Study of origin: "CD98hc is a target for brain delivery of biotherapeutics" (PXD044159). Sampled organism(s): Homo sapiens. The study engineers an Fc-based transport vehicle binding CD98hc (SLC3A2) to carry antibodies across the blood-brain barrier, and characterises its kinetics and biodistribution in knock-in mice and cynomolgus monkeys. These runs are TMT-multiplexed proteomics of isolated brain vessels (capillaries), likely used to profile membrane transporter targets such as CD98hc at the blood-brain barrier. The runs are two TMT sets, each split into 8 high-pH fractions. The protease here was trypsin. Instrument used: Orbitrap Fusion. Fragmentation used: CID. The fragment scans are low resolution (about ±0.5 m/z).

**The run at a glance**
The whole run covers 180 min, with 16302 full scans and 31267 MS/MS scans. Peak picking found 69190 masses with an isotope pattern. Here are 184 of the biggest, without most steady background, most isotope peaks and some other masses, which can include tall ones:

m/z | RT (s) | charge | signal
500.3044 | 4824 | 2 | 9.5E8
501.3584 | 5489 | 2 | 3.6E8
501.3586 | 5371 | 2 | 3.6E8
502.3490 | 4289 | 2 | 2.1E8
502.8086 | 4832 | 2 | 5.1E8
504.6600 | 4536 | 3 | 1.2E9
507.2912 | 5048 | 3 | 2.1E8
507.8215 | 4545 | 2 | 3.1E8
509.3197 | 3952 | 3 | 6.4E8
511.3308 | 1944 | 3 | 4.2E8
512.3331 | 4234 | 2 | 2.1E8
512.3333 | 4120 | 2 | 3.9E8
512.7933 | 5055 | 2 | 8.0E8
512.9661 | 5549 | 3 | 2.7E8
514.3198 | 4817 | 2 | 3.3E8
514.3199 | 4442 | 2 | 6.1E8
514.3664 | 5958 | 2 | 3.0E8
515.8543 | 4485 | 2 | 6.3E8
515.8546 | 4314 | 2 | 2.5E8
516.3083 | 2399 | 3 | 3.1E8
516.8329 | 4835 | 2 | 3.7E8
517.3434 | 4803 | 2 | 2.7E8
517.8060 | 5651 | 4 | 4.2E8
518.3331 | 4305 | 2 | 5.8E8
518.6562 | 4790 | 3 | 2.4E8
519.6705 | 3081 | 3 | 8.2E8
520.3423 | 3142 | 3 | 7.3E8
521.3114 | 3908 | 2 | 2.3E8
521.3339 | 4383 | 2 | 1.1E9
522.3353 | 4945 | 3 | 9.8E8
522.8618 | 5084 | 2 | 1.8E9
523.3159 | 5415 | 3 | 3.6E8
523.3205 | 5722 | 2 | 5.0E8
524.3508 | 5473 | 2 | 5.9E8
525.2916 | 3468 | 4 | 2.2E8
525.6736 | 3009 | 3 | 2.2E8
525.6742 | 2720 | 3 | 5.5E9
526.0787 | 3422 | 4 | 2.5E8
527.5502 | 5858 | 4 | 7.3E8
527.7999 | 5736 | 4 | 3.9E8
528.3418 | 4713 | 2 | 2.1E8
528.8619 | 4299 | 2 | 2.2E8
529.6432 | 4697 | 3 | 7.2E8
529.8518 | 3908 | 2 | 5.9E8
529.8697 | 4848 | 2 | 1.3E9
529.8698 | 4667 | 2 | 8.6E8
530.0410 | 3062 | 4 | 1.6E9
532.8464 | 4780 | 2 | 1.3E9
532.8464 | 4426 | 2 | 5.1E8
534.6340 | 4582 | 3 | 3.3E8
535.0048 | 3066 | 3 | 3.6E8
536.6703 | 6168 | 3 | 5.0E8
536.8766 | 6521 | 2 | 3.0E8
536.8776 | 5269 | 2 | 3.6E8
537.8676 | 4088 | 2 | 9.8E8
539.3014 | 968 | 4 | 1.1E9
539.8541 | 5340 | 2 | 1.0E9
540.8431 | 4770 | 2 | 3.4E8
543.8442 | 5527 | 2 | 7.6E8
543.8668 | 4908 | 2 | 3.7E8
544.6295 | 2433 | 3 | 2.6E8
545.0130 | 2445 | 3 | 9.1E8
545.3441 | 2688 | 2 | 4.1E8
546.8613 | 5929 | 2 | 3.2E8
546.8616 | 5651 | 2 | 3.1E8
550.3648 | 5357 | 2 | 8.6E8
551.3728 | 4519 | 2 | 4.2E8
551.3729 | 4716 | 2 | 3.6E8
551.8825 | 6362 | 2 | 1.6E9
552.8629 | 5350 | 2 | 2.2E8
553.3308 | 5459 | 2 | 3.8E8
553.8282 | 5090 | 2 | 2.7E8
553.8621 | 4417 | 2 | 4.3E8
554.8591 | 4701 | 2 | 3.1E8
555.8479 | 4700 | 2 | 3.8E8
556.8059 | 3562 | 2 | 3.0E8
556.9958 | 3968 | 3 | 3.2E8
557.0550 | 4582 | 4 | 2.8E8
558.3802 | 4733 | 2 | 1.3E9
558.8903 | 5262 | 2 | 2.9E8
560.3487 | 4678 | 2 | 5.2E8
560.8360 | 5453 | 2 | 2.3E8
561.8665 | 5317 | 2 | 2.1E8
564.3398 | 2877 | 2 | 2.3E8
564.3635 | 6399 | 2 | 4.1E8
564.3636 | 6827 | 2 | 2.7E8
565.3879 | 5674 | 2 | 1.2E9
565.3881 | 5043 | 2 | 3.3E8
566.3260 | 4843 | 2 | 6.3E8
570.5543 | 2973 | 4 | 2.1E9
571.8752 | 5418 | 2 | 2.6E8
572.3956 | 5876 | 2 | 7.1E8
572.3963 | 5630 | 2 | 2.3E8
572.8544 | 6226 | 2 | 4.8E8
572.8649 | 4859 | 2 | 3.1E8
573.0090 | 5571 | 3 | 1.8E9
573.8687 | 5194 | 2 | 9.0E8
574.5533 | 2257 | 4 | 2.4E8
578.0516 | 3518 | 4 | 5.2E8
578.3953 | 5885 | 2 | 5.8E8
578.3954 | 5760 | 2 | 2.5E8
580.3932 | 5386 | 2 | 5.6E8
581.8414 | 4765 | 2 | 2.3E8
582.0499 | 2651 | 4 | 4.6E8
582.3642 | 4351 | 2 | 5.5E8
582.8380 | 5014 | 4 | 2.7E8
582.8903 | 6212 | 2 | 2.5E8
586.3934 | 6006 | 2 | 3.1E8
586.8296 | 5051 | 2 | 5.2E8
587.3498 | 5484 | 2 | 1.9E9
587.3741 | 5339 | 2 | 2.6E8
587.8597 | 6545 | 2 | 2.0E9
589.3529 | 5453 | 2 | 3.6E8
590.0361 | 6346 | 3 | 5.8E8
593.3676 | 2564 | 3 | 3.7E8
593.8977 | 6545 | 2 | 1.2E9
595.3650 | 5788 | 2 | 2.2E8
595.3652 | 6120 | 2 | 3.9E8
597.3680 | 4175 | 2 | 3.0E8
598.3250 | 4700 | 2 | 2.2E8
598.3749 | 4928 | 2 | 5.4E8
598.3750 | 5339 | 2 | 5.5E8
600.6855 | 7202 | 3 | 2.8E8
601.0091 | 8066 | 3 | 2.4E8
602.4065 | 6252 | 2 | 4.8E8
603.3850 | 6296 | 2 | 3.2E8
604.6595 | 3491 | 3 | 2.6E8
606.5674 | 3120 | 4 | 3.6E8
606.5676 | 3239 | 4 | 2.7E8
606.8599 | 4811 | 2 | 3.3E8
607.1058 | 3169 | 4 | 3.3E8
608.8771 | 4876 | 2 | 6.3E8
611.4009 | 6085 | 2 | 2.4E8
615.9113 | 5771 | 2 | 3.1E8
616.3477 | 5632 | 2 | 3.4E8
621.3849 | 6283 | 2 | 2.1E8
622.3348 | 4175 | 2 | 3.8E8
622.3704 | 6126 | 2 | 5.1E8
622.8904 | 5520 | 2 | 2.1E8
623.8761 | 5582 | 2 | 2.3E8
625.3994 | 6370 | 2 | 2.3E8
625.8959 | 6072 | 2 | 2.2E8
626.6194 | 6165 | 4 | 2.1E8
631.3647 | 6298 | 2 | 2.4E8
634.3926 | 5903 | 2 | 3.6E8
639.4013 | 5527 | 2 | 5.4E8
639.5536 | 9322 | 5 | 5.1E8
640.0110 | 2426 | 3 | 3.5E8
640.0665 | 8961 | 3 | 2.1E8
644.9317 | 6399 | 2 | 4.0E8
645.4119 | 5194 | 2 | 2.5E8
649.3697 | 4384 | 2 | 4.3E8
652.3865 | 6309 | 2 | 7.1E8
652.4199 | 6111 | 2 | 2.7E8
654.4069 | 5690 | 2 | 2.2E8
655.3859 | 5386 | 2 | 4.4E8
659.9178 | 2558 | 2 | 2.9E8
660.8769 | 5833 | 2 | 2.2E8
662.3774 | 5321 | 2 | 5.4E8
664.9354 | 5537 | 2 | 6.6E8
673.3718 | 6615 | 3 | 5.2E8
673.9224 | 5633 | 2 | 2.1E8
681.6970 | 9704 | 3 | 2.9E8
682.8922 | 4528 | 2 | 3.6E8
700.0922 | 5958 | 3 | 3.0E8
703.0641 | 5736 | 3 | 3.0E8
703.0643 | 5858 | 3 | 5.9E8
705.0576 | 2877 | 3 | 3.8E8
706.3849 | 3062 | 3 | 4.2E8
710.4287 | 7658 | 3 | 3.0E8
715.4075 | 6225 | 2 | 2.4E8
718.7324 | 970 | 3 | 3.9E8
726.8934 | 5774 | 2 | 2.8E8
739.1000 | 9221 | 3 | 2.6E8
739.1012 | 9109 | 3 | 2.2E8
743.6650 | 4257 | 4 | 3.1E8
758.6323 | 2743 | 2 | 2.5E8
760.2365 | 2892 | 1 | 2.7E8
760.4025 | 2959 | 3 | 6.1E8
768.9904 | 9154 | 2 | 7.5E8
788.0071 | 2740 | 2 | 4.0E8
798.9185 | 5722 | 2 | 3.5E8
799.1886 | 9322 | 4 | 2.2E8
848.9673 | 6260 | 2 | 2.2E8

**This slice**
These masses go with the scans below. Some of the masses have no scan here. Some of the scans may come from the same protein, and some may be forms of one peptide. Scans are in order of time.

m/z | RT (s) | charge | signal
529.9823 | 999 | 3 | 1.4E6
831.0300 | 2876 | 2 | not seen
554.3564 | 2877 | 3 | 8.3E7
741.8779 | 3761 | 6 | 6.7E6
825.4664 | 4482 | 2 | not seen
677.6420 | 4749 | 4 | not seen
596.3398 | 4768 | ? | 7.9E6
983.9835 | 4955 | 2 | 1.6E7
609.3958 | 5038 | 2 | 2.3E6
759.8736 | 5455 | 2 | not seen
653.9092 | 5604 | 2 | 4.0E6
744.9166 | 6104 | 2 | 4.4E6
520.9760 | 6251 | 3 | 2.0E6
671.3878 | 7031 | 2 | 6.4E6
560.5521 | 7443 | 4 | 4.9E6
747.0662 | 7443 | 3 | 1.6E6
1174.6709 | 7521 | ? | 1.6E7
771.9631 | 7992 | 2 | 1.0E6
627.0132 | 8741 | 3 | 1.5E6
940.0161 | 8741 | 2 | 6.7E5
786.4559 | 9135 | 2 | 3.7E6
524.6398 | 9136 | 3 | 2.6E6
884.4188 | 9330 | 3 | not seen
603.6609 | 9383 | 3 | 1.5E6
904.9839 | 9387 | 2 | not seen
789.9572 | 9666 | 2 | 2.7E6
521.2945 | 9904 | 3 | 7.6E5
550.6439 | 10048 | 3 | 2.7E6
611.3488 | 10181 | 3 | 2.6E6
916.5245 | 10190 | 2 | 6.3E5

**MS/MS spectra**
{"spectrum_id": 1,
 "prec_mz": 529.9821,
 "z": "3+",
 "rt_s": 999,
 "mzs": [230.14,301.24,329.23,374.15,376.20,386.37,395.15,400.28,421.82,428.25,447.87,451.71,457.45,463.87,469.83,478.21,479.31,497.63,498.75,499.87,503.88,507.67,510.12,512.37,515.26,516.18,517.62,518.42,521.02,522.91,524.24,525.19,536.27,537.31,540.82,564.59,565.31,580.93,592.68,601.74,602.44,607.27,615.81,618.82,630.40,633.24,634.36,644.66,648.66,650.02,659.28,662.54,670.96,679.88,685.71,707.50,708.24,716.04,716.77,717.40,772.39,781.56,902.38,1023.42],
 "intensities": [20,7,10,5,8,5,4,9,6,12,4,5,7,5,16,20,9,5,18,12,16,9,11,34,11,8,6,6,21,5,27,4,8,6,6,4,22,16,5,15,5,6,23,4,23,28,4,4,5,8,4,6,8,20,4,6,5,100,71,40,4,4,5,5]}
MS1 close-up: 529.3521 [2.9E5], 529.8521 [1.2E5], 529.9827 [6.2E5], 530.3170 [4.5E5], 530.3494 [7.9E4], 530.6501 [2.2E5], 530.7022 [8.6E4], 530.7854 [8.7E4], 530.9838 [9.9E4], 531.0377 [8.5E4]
Proposed sequence: [TMT6plex]-VVHPHRPC[Carbamidomethyl]K[TMT6plex]
Assignment confidence: 99%
Not ruled out: nothing close
Fragment assignments:
ion	m/z
y(1)	376.20
y(2)	536.27
y(3)	633.24
y(4)²⁺	395.15
y(5)²⁺	463.87
y(6)	1023.42
y(6)²⁺	512.37
y(7)²⁺	580.93
y(8)²⁺	630.40
b(1)	329.23
b(2)	428.25
b(3)	565.31
b(4)	662.54
b(6)²⁺	478.21
a(1)	301.24
b(5)²⁺ or a(2)	400.28
precursor-H2O³⁺	524.24
y(3) M+1	634.36

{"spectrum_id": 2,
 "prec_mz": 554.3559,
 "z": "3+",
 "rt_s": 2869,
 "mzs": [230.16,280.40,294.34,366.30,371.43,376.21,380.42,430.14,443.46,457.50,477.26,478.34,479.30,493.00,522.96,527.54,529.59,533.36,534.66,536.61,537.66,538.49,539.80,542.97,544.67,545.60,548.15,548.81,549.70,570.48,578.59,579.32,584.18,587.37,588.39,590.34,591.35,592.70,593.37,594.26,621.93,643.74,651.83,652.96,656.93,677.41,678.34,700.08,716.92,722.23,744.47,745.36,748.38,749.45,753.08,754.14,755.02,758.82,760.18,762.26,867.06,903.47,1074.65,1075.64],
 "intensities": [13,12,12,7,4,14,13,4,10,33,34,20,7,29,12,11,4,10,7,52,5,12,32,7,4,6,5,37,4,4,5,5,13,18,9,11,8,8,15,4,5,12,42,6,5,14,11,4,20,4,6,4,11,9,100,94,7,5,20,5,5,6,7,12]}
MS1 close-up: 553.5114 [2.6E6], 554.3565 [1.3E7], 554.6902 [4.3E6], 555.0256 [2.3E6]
Proposed sequence: [TMT6plex]-K[TMT6plex]PTQASITK[TMT6plex]
Assignment confidence: 99%
Not ruled out: nothing close
Fragment assignments:
ion	m/z
y(1)	376.21
y(2)	477.26
y(3)	590.34
y(4)	677.41
y(5)	748.38
y(8)	1074.65
b(1)	587.37
b(1)²⁺	294.34
b(4)²⁺	457.50
b(5)²⁺	493.00
b(6)²⁺	536.61
b(7)²⁺	592.70
b(8)²⁺	643.74
b(6)-H2O²⁺	527.54
b(1) M+1	588.39

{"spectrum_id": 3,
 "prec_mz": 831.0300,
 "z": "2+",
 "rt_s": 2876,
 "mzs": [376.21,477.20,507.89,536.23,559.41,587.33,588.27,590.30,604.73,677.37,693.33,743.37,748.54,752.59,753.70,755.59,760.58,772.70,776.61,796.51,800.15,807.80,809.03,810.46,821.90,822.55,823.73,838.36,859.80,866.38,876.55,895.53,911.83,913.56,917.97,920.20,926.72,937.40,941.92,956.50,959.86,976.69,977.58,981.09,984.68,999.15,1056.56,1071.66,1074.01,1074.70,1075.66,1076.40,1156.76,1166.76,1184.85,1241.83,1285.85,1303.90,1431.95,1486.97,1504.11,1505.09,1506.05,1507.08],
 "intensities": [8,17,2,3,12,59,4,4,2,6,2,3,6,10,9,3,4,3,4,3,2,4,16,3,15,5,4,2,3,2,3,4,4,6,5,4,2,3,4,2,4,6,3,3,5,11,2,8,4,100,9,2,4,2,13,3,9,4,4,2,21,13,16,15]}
Same neutral mass as scan 2, in a different charge state and at about the same time. The peaks in common include that scan's b(1), y(1), y(2), y(3), y(4), y(5) and y(8).
Proposed sequence: [TMT6plex]-K[TMT6plex]PTQASITK[TMT6plex]
Assignment confidence: 99%
Not ruled out: nothing close
Fragment assignments:
ion	m/z
y(1)	376.21
y(2)	477.20
y(3)	590.30
y(4)	677.37
y(5)	748.54
y(6)	876.55
y(8)	1074.70
b(1)	587.33
b(4)	913.56
b(5)	984.68
b(6)	1071.66
b(7)	1184.85
b(8)	1285.85
y(8)-H2O	1056.56
b(4)-H2O	895.53
b(7)-H2O	1166.76
a(1)	559.41
a(7)	1156.76
precursor-H2O²⁺	821.90
b(1) M+1	588.27
y(8) M+1	1075.66

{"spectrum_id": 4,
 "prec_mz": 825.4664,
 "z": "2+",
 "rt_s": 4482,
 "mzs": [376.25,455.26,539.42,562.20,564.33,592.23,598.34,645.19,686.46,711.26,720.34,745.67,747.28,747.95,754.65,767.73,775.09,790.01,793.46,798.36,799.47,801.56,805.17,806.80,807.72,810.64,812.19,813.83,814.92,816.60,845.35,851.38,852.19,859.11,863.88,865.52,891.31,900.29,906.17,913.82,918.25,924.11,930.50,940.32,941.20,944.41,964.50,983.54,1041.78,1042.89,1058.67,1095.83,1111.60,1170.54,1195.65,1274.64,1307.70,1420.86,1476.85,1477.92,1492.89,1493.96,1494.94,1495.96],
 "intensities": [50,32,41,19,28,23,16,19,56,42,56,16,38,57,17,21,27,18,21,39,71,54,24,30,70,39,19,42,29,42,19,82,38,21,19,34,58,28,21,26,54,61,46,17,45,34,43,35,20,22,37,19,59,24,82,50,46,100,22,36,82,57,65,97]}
Proposed sequence: [TMT6plex]-PQHQMLFYK[TMT6plex]
Assignment confidence: 99%
Not ruled out: nothing close
Fragment assignments:
ion	m/z
y(1)	376.25
y(2)	539.42
y(3)	686.46
y(4)	799.47
y(5)	930.50
y(6)	1058.67
y(7)	1195.65
y(7)²⁺	598.34
b(2)	455.26
b(3)	592.23
b(4)	720.34
b(5)	851.38
b(6)	964.50
b(7)	1111.60
b(8)	1274.64
a(3)	564.33
precursor-H2O²⁺	816.60
b(5) M+1	852.19

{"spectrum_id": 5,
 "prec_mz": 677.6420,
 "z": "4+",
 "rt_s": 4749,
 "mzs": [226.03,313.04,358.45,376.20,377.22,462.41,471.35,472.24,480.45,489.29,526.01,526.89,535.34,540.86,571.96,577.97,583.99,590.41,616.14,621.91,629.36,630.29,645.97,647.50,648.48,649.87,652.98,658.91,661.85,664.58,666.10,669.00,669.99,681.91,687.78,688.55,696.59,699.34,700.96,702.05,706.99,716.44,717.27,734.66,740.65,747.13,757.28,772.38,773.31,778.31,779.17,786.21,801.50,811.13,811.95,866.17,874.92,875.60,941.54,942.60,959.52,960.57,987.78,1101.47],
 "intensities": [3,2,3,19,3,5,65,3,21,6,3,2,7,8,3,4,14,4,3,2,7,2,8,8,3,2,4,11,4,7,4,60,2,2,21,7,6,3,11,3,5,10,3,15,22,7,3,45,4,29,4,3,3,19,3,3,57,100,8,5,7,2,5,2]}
Proposed sequence: [TMT6plex]-TPALSPQRPLTTQQPQSGTLK[TMT6plex]
Assignment confidence: 99%
Not ruled out: nothing close
Fragment assignments:
ion	m/z
y(1)	376.20
y(2)	489.29
y(3)	590.41
y(4)	647.50
y(5)	734.66
y(7)	959.52
y(7)²⁺	480.45
y(10)²⁺	658.91
b(5)	699.34
b(8)²⁺	540.86
b(10)²⁺	645.97
b(11)²⁺	696.59
b(12)²⁺	747.13
b(13)²⁺	811.13
b(14)²⁺	874.92
b(16)²⁺	987.78
y(5)-H2O	716.44
y(7)-H2O	941.54
a(3) or y(2)-H2O	471.35
b(11)-H2O²⁺ or b(11)-NH3²⁺	687.78
y(1) M+1	377.22
y(4) M+1	648.48
y(5)-H2O M+1	717.27
y(7) M+1	960.57

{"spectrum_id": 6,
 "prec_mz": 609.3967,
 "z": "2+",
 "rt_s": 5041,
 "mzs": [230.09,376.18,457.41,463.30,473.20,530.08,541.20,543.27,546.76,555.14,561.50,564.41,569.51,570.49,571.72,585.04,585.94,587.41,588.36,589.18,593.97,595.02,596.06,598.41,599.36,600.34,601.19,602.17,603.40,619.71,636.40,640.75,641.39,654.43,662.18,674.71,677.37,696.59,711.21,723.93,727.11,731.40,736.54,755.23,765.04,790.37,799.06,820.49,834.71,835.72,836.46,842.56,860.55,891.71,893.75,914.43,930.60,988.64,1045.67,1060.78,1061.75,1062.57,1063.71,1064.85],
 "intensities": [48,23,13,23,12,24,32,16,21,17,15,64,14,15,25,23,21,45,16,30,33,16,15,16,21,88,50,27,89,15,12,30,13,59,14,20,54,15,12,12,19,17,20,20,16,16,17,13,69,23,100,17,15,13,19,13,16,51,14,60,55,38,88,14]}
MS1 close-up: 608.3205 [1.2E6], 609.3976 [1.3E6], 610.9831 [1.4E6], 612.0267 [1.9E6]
Proposed sequence: [TMT6plex]-PTLLTSK[TMT6plex]
Assignment confidence: 99%
Not ruled out: nothing close
Fragment assignments:
ion	m/z
y(1)	376.18
y(2)	463.30
y(3)	564.41
y(4)	677.37
y(5)	790.37
b(3)	541.20
b(4)	654.43
b(6)	842.56
b(4)-H2O	636.40
precursor-H2O²⁺	600.34

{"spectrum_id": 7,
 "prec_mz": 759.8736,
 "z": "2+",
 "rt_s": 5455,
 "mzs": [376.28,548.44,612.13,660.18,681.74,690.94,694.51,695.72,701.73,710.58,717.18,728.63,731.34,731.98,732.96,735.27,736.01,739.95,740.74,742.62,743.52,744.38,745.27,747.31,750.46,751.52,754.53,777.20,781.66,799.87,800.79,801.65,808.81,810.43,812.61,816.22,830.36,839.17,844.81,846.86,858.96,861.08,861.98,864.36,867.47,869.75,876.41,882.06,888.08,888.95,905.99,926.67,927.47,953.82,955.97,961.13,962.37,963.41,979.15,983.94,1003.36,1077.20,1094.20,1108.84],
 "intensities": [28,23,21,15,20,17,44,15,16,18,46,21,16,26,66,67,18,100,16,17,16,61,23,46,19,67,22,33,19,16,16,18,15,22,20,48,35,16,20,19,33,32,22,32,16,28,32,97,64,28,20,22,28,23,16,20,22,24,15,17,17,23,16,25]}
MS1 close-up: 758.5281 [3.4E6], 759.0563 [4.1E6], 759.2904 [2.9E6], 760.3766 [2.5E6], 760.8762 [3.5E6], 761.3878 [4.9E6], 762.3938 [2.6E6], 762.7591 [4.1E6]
Proposed sequence: none found

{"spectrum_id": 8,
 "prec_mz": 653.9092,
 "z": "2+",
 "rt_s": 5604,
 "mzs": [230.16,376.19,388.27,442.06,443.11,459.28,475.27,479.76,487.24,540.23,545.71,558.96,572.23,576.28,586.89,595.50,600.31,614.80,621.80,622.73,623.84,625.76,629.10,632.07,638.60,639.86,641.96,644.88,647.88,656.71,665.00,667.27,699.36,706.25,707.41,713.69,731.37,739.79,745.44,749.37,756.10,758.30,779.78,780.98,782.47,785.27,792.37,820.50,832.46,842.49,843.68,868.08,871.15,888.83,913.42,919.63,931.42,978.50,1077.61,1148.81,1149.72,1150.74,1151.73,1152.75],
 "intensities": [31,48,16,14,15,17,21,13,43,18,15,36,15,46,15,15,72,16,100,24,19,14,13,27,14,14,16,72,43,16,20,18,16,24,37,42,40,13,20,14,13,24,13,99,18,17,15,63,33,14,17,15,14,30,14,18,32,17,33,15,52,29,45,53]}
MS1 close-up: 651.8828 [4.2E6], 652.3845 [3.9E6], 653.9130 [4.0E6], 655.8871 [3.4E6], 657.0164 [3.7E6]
Proposed sequence: [TMT6plex]-GSTFLPVK[TMT6plex]
Assignment confidence: 90%
Not ruled out: nothing close
Fragment assignments:
ion	m/z
y(1)	376.19
y(3)	572.23
y(5)	832.46
b(7)	931.42
b(7)-H2O	913.42
y(2) or b(3)	475.27
precursor-H2O²⁺	644.88

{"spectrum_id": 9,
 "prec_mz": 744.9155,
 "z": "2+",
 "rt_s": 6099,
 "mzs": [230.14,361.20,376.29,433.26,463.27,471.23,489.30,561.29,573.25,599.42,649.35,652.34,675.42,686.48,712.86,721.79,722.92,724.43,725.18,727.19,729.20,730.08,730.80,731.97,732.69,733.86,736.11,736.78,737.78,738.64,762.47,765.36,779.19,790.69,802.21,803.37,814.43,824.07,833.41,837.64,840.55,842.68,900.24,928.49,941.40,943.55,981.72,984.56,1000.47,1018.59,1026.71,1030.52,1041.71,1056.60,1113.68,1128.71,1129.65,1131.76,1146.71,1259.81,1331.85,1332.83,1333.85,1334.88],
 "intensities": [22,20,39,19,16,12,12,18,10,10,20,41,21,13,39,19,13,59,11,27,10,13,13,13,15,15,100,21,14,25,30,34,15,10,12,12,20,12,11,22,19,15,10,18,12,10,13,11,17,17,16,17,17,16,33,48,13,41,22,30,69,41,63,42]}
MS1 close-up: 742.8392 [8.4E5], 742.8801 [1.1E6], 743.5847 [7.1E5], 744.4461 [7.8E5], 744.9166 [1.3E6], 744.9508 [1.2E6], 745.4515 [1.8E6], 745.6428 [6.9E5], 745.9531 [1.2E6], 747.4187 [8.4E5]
Proposed sequence: [TMT6plex]-MSGFIYQGK[TMT6plex]
Assignment confidence: 99%
Not ruled out: nothing close
Fragment assignments:
ion	m/z
y(1)	376.29
y(2)	433.26
y(3)	561.29
y(4)	724.43
y(5)	837.64
y(6)	984.56
y(7)	1041.71
y(8)	1128.71
b(1)	361.20
b(4)	652.34
b(5)	765.36
b(6)	928.49
b(7)	1056.60
b(8)	1113.68
precursor-H2O²⁺	736.11
y(8) M+1	1129.65

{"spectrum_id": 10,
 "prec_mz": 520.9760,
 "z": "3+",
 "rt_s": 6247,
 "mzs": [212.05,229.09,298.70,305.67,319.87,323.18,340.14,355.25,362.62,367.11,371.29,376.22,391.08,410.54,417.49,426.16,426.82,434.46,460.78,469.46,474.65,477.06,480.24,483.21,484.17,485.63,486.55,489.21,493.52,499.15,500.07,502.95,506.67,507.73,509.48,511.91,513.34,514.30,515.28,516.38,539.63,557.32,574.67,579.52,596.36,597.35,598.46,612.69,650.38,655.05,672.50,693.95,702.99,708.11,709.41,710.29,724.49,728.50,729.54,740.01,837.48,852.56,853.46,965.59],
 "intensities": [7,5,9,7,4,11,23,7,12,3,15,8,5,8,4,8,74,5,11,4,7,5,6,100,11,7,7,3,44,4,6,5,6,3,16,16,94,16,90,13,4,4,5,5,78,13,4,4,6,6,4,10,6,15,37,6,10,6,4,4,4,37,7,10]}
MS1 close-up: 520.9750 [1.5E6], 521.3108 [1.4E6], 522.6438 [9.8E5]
Proposed sequence: [TMT6plex]-LGLPNQLLGNHR
Assignment confidence: 99%
Not ruled out: nothing close
Fragment assignments:
ion	m/z
y(3)	426.16
y(4)	483.21
y(5)	596.36
y(5)²⁺	298.70
y(6)	709.41
y(6)²⁺	355.25
y(7)	837.48
b(3)	513.34
b(5)	724.49
b(6)	852.56
b(6)²⁺	426.82
b(7)	965.59
b(11)²⁺	693.95
precursor-H2O³⁺	515.28
y(4) M+1	484.17
b(3) M+1	514.30
y(5) M+1	597.35
y(6) M+1	710.29
b(6) M+1	853.46

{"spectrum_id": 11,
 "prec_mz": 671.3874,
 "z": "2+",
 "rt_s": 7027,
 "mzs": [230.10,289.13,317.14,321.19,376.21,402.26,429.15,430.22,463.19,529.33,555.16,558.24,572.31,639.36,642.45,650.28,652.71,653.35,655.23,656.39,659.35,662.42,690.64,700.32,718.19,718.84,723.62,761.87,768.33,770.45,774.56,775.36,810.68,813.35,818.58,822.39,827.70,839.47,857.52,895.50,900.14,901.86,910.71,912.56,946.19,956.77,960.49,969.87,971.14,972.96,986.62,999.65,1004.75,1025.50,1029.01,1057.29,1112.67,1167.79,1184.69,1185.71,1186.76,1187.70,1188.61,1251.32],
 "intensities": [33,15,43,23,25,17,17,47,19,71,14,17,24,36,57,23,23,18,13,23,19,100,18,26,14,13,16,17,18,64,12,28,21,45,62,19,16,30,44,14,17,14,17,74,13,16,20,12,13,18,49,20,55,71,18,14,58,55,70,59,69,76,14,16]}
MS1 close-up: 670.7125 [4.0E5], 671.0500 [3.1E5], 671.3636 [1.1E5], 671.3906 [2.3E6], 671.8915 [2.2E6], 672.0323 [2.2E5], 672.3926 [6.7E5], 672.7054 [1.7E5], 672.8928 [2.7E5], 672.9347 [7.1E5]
Proposed sequence: [TMT6plex]-SIVLQSFYR
Assignment confidence: 99%
Not ruled out: nothing close
Fragment assignments:
ion	m/z
y(4)	572.31
y(5)	700.32
y(6)	813.35
y(7)	912.56
y(8)	1025.50
b(1)	317.14
b(2)	430.22
b(3)	529.33
b(4)	642.45
b(5)	770.45
b(6)	857.52
y(2)-NH3	321.19
b(6)-H2O	839.47
a(1)	289.13
a(2)	402.26
precursor-H2O²⁺	662.42

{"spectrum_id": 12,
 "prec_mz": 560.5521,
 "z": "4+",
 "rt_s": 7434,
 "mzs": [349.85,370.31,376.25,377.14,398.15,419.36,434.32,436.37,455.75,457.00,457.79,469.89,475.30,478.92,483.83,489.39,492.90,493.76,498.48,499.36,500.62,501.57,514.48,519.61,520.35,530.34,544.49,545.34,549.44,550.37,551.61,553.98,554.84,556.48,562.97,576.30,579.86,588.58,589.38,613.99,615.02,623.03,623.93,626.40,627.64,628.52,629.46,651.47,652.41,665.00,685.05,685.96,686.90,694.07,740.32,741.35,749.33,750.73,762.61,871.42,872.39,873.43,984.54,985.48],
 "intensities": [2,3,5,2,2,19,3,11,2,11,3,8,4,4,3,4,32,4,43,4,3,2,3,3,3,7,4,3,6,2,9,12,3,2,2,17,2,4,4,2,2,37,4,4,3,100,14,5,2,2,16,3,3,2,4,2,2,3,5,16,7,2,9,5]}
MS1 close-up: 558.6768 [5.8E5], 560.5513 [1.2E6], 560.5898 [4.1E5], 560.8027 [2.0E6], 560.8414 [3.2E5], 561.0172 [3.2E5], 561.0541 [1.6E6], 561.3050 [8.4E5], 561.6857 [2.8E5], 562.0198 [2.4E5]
Proposed sequence: FHISPTGMIMEGAQLHIK[TMT6plex]
Assignment confidence: 99%
Not ruled out: nothing close
Fragment assignments:
ion	m/z
y(1)	376.25
y(2)	489.39
y(3)	626.40
y(7)²⁺	498.48
y(9)²⁺	628.52
y(9)³⁺	419.36
y(10)²⁺	685.05
y(10)³⁺	457.00
b(7)	740.32
b(8)	871.42
b(8)²⁺	436.37
b(9)	984.54
b(9)²⁺	492.90
b(11)²⁺	623.03
b(12)²⁺	651.47
y(1) M+1	377.14
b(7) M+1	741.35
b(8) M+1	872.39
b(9) M+1	985.48

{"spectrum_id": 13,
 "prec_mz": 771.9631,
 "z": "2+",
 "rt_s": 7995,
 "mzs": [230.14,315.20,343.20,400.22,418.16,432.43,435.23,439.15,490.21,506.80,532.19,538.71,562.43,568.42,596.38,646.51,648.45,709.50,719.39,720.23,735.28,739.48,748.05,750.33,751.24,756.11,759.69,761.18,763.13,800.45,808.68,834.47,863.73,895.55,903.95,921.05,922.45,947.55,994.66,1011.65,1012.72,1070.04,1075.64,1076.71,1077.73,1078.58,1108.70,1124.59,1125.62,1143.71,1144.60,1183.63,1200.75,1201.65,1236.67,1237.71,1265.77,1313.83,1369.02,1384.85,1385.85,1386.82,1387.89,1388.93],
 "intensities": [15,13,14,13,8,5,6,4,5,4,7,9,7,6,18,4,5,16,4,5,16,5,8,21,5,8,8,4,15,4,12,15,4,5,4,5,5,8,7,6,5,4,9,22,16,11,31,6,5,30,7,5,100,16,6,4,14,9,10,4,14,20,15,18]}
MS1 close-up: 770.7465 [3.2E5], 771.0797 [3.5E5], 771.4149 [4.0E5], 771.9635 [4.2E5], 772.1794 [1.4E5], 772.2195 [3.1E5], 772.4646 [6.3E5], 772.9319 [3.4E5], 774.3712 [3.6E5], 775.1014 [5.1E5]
Proposed sequence: [TMT6plex]-IGPVLVSVNPYR
Assignment confidence: 99%
Not ruled out: nothing close
Fragment assignments:
ion	m/z
y(3)	435.23
y(5)	648.45
y(6)	735.28
y(7)	834.47
y(8)	947.55
y(10)	1143.71
y(11)	1200.75
b(1)	343.20
b(2)	400.22
b(4)	596.38
b(5)	709.50
b(6)	808.68
b(7)	895.55
b(8)	994.66
b(9)	1108.70
b(11)	1369.02
y(4)-NH3	532.19
y(11)-NH3	1183.63
a(1)	315.20
a(4)	568.42
precursor-H2O²⁺	763.13
y(10) M+1	1144.60
y(11) M+1	1201.65

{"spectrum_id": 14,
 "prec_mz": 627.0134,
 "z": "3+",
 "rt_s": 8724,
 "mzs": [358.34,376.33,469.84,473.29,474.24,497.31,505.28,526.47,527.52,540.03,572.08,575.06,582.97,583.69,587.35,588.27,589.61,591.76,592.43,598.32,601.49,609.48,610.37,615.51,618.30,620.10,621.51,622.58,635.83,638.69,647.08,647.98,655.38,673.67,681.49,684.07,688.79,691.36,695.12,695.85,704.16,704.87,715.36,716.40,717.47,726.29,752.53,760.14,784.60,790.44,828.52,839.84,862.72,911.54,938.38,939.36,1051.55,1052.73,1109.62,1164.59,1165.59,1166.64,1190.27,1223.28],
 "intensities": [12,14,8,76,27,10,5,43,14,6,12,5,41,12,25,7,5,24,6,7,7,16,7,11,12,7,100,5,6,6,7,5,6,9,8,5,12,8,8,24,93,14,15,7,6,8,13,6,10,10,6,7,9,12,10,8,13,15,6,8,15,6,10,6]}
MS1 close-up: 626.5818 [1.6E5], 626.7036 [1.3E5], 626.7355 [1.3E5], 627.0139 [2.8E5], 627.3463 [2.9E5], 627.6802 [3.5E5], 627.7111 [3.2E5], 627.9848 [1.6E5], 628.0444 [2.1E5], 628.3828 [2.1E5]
Proposed sequence: [TMT6plex]-NMYNWLLQNPK[TMT6plex]
Assignment confidence: 99%
Not ruled out: nothing close
Fragment assignments:
ion	m/z
y(1)	376.33
y(2)	473.29
y(3)	587.35
y(4)	715.36
y(5)	828.52
y(8)²⁺	621.51
b(5)	938.38
b(5)²⁺	469.84
b(6)	1051.55
b(6)²⁺	526.47
b(7)	1164.59
b(7)²⁺	582.97
b(8)²⁺	647.08
b(9)²⁺	704.16
b(10)²⁺	752.53
y(4)²⁺ or y(1)-H2O	358.34
y(2) M+1	474.24
y(3) M+1	588.27
y(4) M+1	716.40

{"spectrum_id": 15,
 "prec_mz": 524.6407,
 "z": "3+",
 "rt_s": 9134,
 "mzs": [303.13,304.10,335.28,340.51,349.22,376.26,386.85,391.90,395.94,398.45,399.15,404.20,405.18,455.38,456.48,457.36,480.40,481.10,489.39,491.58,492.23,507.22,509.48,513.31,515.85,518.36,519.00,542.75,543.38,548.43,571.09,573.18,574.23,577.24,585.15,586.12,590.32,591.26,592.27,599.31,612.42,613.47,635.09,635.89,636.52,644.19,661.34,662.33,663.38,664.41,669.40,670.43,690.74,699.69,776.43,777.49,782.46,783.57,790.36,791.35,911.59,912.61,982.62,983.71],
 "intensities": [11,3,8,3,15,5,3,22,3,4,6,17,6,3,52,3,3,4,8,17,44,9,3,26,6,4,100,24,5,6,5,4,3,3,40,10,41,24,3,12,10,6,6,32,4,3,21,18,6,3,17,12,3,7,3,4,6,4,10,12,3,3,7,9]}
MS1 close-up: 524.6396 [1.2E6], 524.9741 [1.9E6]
Proposed sequence: [TMT6plex]-VALVGLEAWTQR
Assignment confidence: 99%
Not ruled out: nothing close
Fragment assignments:
ion	m/z
y(2)	303.13
y(3)	404.20
y(4)	590.32
y(5)	661.34
y(6)	790.36
b(3)	513.31
b(4)	612.42
b(5)	669.40
b(6)	782.46
b(6)²⁺	391.90
b(7)	911.59
b(7)²⁺	456.48
b(8)	982.62
b(8)²⁺	492.23
b(9)²⁺	585.15
precursor-H2O³⁺	519.00
y(3) M+1	405.18

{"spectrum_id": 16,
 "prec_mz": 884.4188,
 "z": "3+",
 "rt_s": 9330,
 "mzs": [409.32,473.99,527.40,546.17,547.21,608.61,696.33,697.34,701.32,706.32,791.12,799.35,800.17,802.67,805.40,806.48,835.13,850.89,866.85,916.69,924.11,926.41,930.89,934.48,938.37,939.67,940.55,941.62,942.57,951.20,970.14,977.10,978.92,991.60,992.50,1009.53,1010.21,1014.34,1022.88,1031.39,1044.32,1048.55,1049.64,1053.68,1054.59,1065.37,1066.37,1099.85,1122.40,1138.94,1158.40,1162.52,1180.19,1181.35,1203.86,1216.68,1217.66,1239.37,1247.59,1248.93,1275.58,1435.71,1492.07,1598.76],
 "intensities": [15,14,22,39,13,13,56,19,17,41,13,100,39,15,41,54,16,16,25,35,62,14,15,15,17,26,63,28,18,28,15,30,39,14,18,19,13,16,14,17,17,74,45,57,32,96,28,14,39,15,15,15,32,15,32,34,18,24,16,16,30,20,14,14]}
Proposed sequence: [TMT6plex]-FSTMPFIYC[Carbamidomethyl]NINEVC[Carbamidomethyl]HYAR
Assignment confidence: 99%
Not ruled out: nothing close
Fragment assignments:
ion	m/z
y(3)	409.32
y(4)	546.17
y(5)	706.32
y(6)	805.40
y(7)	934.48
y(8)	1048.55
y(10)	1275.58
y(11)	1435.71
y(12)	1598.76
y(15)²⁺	978.92
b(4)	696.33
b(6)	940.55
b(8)	1216.68
b(11)²⁺	802.67
b(13)²⁺	924.11
b(16)²⁺	1122.40
b(17)²⁺	1203.86
b(18)²⁺	1239.37
y(8)-NH3	1031.39
b(15)²⁺ or b(7)	1053.68
y(4) M+1	547.21
b(4) M+1	697.34
b(6) M+1	941.62
y(8) M+1	1049.64
b(8) M+1	1217.66

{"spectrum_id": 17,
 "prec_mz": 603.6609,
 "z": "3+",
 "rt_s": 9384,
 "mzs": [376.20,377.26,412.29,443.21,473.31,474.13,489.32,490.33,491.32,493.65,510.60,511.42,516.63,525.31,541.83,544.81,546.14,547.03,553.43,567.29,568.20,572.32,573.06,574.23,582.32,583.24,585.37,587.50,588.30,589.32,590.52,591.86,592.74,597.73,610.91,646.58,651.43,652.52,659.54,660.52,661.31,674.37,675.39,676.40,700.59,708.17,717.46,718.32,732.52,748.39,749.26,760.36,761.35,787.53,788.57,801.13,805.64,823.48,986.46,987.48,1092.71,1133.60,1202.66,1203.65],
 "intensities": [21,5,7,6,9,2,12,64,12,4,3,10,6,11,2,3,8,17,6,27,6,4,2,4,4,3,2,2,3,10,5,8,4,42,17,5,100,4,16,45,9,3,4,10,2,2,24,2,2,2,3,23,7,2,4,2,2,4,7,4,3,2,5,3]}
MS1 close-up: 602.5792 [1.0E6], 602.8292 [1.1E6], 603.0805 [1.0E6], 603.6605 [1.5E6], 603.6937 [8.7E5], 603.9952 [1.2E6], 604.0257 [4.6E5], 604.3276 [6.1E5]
Proposed sequence: [TMT6plex]-ASWWPEFSVNK[TMT6plex]
Assignment confidence: 99%
Not ruled out: nothing close
Fragment assignments:
ion	m/z
y(1)	376.20
y(2)	490.33
y(3)	589.32
y(4)	676.40
y(5)	823.48
y(5)²⁺	412.29
y(7)²⁺	525.31
b(3)	574.23
b(4)	760.36
b(6)	986.46
b(7)	1133.60
b(7)²⁺	567.29
b(8)²⁺	610.91
b(9)²⁺	660.52
b(10)²⁺	717.46
y(2)-NH3	473.31
y(3)-NH3	572.32
b(9)-H2O²⁺	651.43
precursor-H2O³⁺	597.73
y(1) M+1	377.26
y(2)-NH3 M+1	474.13
y(2) M+1	491.32
b(4) M+1	761.35
b(6) M+1	987.48

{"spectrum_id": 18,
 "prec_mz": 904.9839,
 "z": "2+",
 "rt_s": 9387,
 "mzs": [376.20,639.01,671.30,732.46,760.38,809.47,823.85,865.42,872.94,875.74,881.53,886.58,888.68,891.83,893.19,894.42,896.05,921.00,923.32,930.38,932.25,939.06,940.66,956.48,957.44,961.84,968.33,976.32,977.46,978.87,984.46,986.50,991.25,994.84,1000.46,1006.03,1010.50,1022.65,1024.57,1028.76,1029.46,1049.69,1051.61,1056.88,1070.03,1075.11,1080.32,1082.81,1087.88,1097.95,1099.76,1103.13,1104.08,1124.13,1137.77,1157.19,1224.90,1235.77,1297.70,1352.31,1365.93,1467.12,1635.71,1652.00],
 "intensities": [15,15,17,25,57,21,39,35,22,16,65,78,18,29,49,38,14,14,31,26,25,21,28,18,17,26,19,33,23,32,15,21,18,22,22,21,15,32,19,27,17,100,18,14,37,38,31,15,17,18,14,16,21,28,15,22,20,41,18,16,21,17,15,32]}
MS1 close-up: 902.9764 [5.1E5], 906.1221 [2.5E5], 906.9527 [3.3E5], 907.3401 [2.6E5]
Proposed sequence: none found

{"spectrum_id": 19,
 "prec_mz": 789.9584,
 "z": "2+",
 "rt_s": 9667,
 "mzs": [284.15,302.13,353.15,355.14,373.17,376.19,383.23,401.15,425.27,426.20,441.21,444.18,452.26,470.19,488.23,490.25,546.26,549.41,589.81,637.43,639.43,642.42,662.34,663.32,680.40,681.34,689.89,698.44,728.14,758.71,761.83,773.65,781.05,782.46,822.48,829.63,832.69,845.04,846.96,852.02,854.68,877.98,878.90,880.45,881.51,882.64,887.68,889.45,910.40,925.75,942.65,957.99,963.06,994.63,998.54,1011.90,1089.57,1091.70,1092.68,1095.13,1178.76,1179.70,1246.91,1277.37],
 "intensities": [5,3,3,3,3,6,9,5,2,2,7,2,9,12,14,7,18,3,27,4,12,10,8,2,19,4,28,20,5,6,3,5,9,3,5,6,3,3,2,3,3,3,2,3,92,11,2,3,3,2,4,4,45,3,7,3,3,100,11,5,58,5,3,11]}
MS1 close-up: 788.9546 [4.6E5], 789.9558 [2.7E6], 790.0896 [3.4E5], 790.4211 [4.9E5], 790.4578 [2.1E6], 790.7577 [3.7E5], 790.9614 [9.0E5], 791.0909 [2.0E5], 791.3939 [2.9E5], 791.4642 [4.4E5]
Proposed sequence: SITVSPIPFFNK[TMT6plex]
Assignment confidence: 99%
Not ruled out: nothing close
Fragment assignments:
ion	m/z
y(1)	376.19
y(2)	490.25
y(3)	637.43
y(5)	881.51
y(6)	994.63
y(7)	1091.70
y(7)²⁺	546.26
y(8)	1178.76
y(8)²⁺	589.81
y(9)²⁺	639.43
y(10)²⁺	689.89
b(3)	302.13
b(4)	401.15
b(5)	488.23
b(7)	698.44
b(9)	942.65
b(10)	1089.57
b(3)-H2O	284.15
b(4)-H2O	383.23
b(5)-H2O	470.19
b(7)-H2O	680.40
a(4)	373.17
precursor-H2O²⁺	781.05
b(7)-H2O M+1	681.34
y(5) M+1	882.64
y(7) M+1	1092.68
y(8) M+1	1179.70

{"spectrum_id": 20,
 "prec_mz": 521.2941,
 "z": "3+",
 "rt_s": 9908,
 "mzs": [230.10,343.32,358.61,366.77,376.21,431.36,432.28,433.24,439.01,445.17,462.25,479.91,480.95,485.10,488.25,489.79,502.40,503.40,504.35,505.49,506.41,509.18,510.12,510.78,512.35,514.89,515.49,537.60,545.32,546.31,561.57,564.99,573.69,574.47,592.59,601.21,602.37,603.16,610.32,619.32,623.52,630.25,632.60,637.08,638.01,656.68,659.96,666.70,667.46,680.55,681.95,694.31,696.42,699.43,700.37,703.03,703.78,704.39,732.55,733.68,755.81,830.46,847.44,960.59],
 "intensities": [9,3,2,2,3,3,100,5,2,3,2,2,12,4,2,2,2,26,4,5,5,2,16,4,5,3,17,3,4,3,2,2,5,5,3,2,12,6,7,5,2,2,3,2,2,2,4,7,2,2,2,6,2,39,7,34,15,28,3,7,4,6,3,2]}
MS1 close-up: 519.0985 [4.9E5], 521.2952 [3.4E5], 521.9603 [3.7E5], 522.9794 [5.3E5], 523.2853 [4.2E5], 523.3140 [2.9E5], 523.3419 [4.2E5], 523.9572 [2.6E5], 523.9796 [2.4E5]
Proposed sequence: [TMT6plex]-NQFLDIWQLR
Assignment confidence: 90%
Not ruled out: nothing close
Fragment assignments:
ion	m/z
y(4)	602.37
b(3)	619.32
b(4)	732.55
b(5)	847.44
b(6)	960.59
b(6)²⁺	480.95
a(4)	704.39
precursor-H2O³⁺	515.49

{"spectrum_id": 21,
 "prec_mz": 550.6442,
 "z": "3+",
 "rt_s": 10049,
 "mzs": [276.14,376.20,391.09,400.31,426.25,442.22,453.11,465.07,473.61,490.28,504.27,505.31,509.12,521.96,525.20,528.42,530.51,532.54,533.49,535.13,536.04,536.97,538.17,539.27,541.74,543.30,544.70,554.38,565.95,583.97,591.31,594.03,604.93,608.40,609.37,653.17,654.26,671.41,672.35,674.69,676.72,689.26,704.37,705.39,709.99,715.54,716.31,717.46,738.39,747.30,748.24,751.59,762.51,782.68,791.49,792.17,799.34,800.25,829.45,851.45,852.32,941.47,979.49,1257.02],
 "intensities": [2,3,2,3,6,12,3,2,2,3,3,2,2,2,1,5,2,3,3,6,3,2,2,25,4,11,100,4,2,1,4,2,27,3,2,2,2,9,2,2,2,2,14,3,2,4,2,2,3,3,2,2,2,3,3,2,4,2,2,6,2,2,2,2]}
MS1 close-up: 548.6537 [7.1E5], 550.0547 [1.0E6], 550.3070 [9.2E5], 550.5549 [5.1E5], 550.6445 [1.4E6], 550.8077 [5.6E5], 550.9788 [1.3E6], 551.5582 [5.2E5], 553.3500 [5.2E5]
Proposed sequence: [TMT6plex]-FVDIFQQTPLGR
Assignment confidence: 99%
Not ruled out: nothing close
Fragment assignments:
ion	m/z
y(4)	442.22
y(5)	543.30
y(6)	671.41
y(7)	799.34
y(7)²⁺	400.31
y(9)²⁺	530.51
b(3)	591.31
b(4)	704.37
b(5)	851.45
b(6)	979.49
b(6)²⁺	490.28
b(7)²⁺	554.38
b(8)²⁺	604.93
b(10)²⁺	709.99
b(11)²⁺	738.39
precursor-H2O³⁺	544.70
y(6) M+1	672.35
b(4) M+1	705.39
y(7) M+1	800.25
b(5) M+1	852.32

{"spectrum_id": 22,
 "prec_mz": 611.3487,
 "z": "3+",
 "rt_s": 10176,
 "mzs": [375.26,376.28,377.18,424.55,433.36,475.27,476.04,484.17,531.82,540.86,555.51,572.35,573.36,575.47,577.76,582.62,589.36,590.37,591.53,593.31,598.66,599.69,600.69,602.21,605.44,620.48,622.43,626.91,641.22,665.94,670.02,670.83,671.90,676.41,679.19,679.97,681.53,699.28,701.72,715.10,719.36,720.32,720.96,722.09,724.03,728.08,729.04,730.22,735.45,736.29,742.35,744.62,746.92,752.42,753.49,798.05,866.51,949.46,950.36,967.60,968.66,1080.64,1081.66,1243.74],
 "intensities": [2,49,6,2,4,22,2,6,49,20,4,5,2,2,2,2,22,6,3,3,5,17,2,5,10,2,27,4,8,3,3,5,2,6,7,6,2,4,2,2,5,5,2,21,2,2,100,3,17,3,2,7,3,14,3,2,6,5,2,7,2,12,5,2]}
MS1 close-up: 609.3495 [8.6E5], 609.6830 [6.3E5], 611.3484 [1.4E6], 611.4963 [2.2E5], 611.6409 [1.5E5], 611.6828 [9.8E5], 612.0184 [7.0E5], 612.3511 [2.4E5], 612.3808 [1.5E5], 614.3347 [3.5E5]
Proposed sequence: [TMT6plex]-VENFFTLYNVK[TMT6plex]
Assignment confidence: 99%
Not ruled out: nothing close
Fragment assignments:
ion	m/z
y(1)	376.28
y(3)	589.36
y(4)	752.42
y(5)²⁺	433.36
b(4)	719.36
b(5)	866.51
b(6)	967.60
b(7)	1080.64
b(7)²⁺	540.86
b(10)²⁺	729.04
y(4)-NH3	735.45
b(7)-H2O²⁺	531.82
y(2) or b(6)-H2O²⁺	475.27
precursor-H2O³⁺	605.44
y(1) M+1	377.18
y(3) M+1	590.37
y(4)-NH3 M+1	736.29
y(4) M+1	753.49
b(6) M+1	968.66
b(7) M+1	1081.66

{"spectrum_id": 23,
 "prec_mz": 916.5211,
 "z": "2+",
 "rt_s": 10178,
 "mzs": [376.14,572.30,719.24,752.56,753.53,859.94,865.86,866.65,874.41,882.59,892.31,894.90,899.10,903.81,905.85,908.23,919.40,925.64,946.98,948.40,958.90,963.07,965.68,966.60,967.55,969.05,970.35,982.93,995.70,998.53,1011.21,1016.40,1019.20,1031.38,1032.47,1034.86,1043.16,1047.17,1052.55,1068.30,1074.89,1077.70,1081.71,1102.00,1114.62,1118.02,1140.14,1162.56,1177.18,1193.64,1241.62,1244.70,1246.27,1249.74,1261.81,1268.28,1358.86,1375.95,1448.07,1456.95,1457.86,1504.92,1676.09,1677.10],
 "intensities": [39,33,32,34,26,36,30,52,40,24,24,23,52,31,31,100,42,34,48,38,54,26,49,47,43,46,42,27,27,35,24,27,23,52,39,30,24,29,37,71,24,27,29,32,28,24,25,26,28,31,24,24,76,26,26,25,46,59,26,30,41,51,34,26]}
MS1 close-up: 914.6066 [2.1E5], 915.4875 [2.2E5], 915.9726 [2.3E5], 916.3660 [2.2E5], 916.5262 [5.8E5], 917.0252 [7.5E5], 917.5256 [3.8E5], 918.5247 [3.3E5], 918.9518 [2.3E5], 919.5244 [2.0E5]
Same neutral mass as scan 22, in a different charge state and at about the same time. Shared peaks include scan 22's b(4), b(5), y(1) and y(4).
Proposed sequence: [TMT6plex]-VENFFTLYNVK[TMT6plex]
Assignment confidence: 99%
Not ruled out: nothing close
Fragment assignments:
ion	m/z
y(1)	376.14
y(4)	752.56
y(6)	966.60
b(3)	572.30
b(4)	719.24
b(5)	866.65
b(10)	1456.95

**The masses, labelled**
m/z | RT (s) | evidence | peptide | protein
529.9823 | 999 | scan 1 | [TMT6plex]-VVHPHRPC[Carbamidomethyl]K[TMT6plex] | MYO1C
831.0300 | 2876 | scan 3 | [TMT6plex]-K[TMT6plex]PTQASITK[TMT6plex] | STXBP6
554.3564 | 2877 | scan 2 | [TMT6plex]-K[TMT6plex]PTQASITK[TMT6plex] | STXBP6
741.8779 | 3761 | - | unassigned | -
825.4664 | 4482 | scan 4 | [TMT6plex]-PQHQMLFYK[TMT6plex] | PECAM1
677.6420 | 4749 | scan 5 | [TMT6plex]-TPALSPQRPLTTQQPQSGTLK[TMT6plex] | SYN2
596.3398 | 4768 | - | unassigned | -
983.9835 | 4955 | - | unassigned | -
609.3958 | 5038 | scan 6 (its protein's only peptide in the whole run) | [TMT6plex]-PTLLTSK[TMT6plex] | CMTR1 (rests on one peptide)
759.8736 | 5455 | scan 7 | unassigned | -
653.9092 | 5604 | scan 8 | [TMT6plex]-GSTFLPVK[TMT6plex] | PDGFRA
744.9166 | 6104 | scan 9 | [TMT6plex]-MSGFIYQGK[TMT6plex] | ARHGEF7 (or a close relative)
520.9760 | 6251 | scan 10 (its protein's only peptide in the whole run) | [TMT6plex]-LGLPNQLLGNHR | RPGR (rests on one peptide)
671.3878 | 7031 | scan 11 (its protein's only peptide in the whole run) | [TMT6plex]-SIVLQSFYR | PPM1L (rests on one peptide)
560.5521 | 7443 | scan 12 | FHISPTGMIMEGAQLHIK[TMT6plex] | PECAM1
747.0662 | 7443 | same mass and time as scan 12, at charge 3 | FHISPTGMIMEGAQLHIK[TMT6plex] | PECAM1
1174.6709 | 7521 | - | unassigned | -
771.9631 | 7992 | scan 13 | [TMT6plex]-IGPVLVSVNPYR | MYO1C
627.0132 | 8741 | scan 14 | [TMT6plex]-NMYNWLLQNPK[TMT6plex] | DNAJC6
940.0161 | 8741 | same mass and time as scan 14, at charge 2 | [TMT6plex]-NMYNWLLQNPK[TMT6plex] | DNAJC6
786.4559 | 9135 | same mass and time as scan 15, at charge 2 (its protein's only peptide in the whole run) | [TMT6plex]-VALVGLEAWTQR | ADAM15 (rests on one peptide)
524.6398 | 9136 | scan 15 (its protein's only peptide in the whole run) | [TMT6plex]-VALVGLEAWTQR | ADAM15 (rests on one peptide)
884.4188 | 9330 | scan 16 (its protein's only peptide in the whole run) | [TMT6plex]-FSTMPFIYC[Carbamidomethyl]NINEVC[Carbamidomethyl]HYAR | COL4A6 (rests on one peptide)
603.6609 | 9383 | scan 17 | [TMT6plex]-ASWWPEFSVNK[TMT6plex] | ACOX3
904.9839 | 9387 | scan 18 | unassigned | -
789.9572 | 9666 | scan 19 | SITVSPIPFFNK[TMT6plex] | DNAJC6
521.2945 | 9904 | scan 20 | [TMT6plex]-NQFLDIWQLR | RNF213
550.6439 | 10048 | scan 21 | [TMT6plex]-FVDIFQQTPLGR | RNF213
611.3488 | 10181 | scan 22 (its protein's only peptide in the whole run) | [TMT6plex]-VENFFTLYNVK[TMT6plex] | TRAPPC10 (rests on one peptide)
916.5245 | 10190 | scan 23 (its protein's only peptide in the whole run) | [TMT6plex]-VENFFTLYNVK[TMT6plex] | TRAPPC10 (rests on one peptide)

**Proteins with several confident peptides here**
- Scans 1 and 13: 2 peptides of Unconventional myosin-Ic (MYO1C, O00159). These scans cover residues 16-24 and 80-91 of its 1063 residues.
- Scans 4 and 12: 2 peptides of Platelet endothelial cell adhesion molecule (PECAM1, P16284). These scans cover residues 69-77 and 238-255 of its 738 residues.
- Scans 14 and 19: 2 peptides of Auxilin (DNAJC6, O75061). These scans cover residues 147-157 and 235-246 of its 913 residues.
- Scans 20 and 21: 2 peptides of E3 ubiquitin-protein ligase RNF213 (RNF213, Q63HN8). These scans cover residues 1114-1123 and 3739-3750 of its 5207 residues.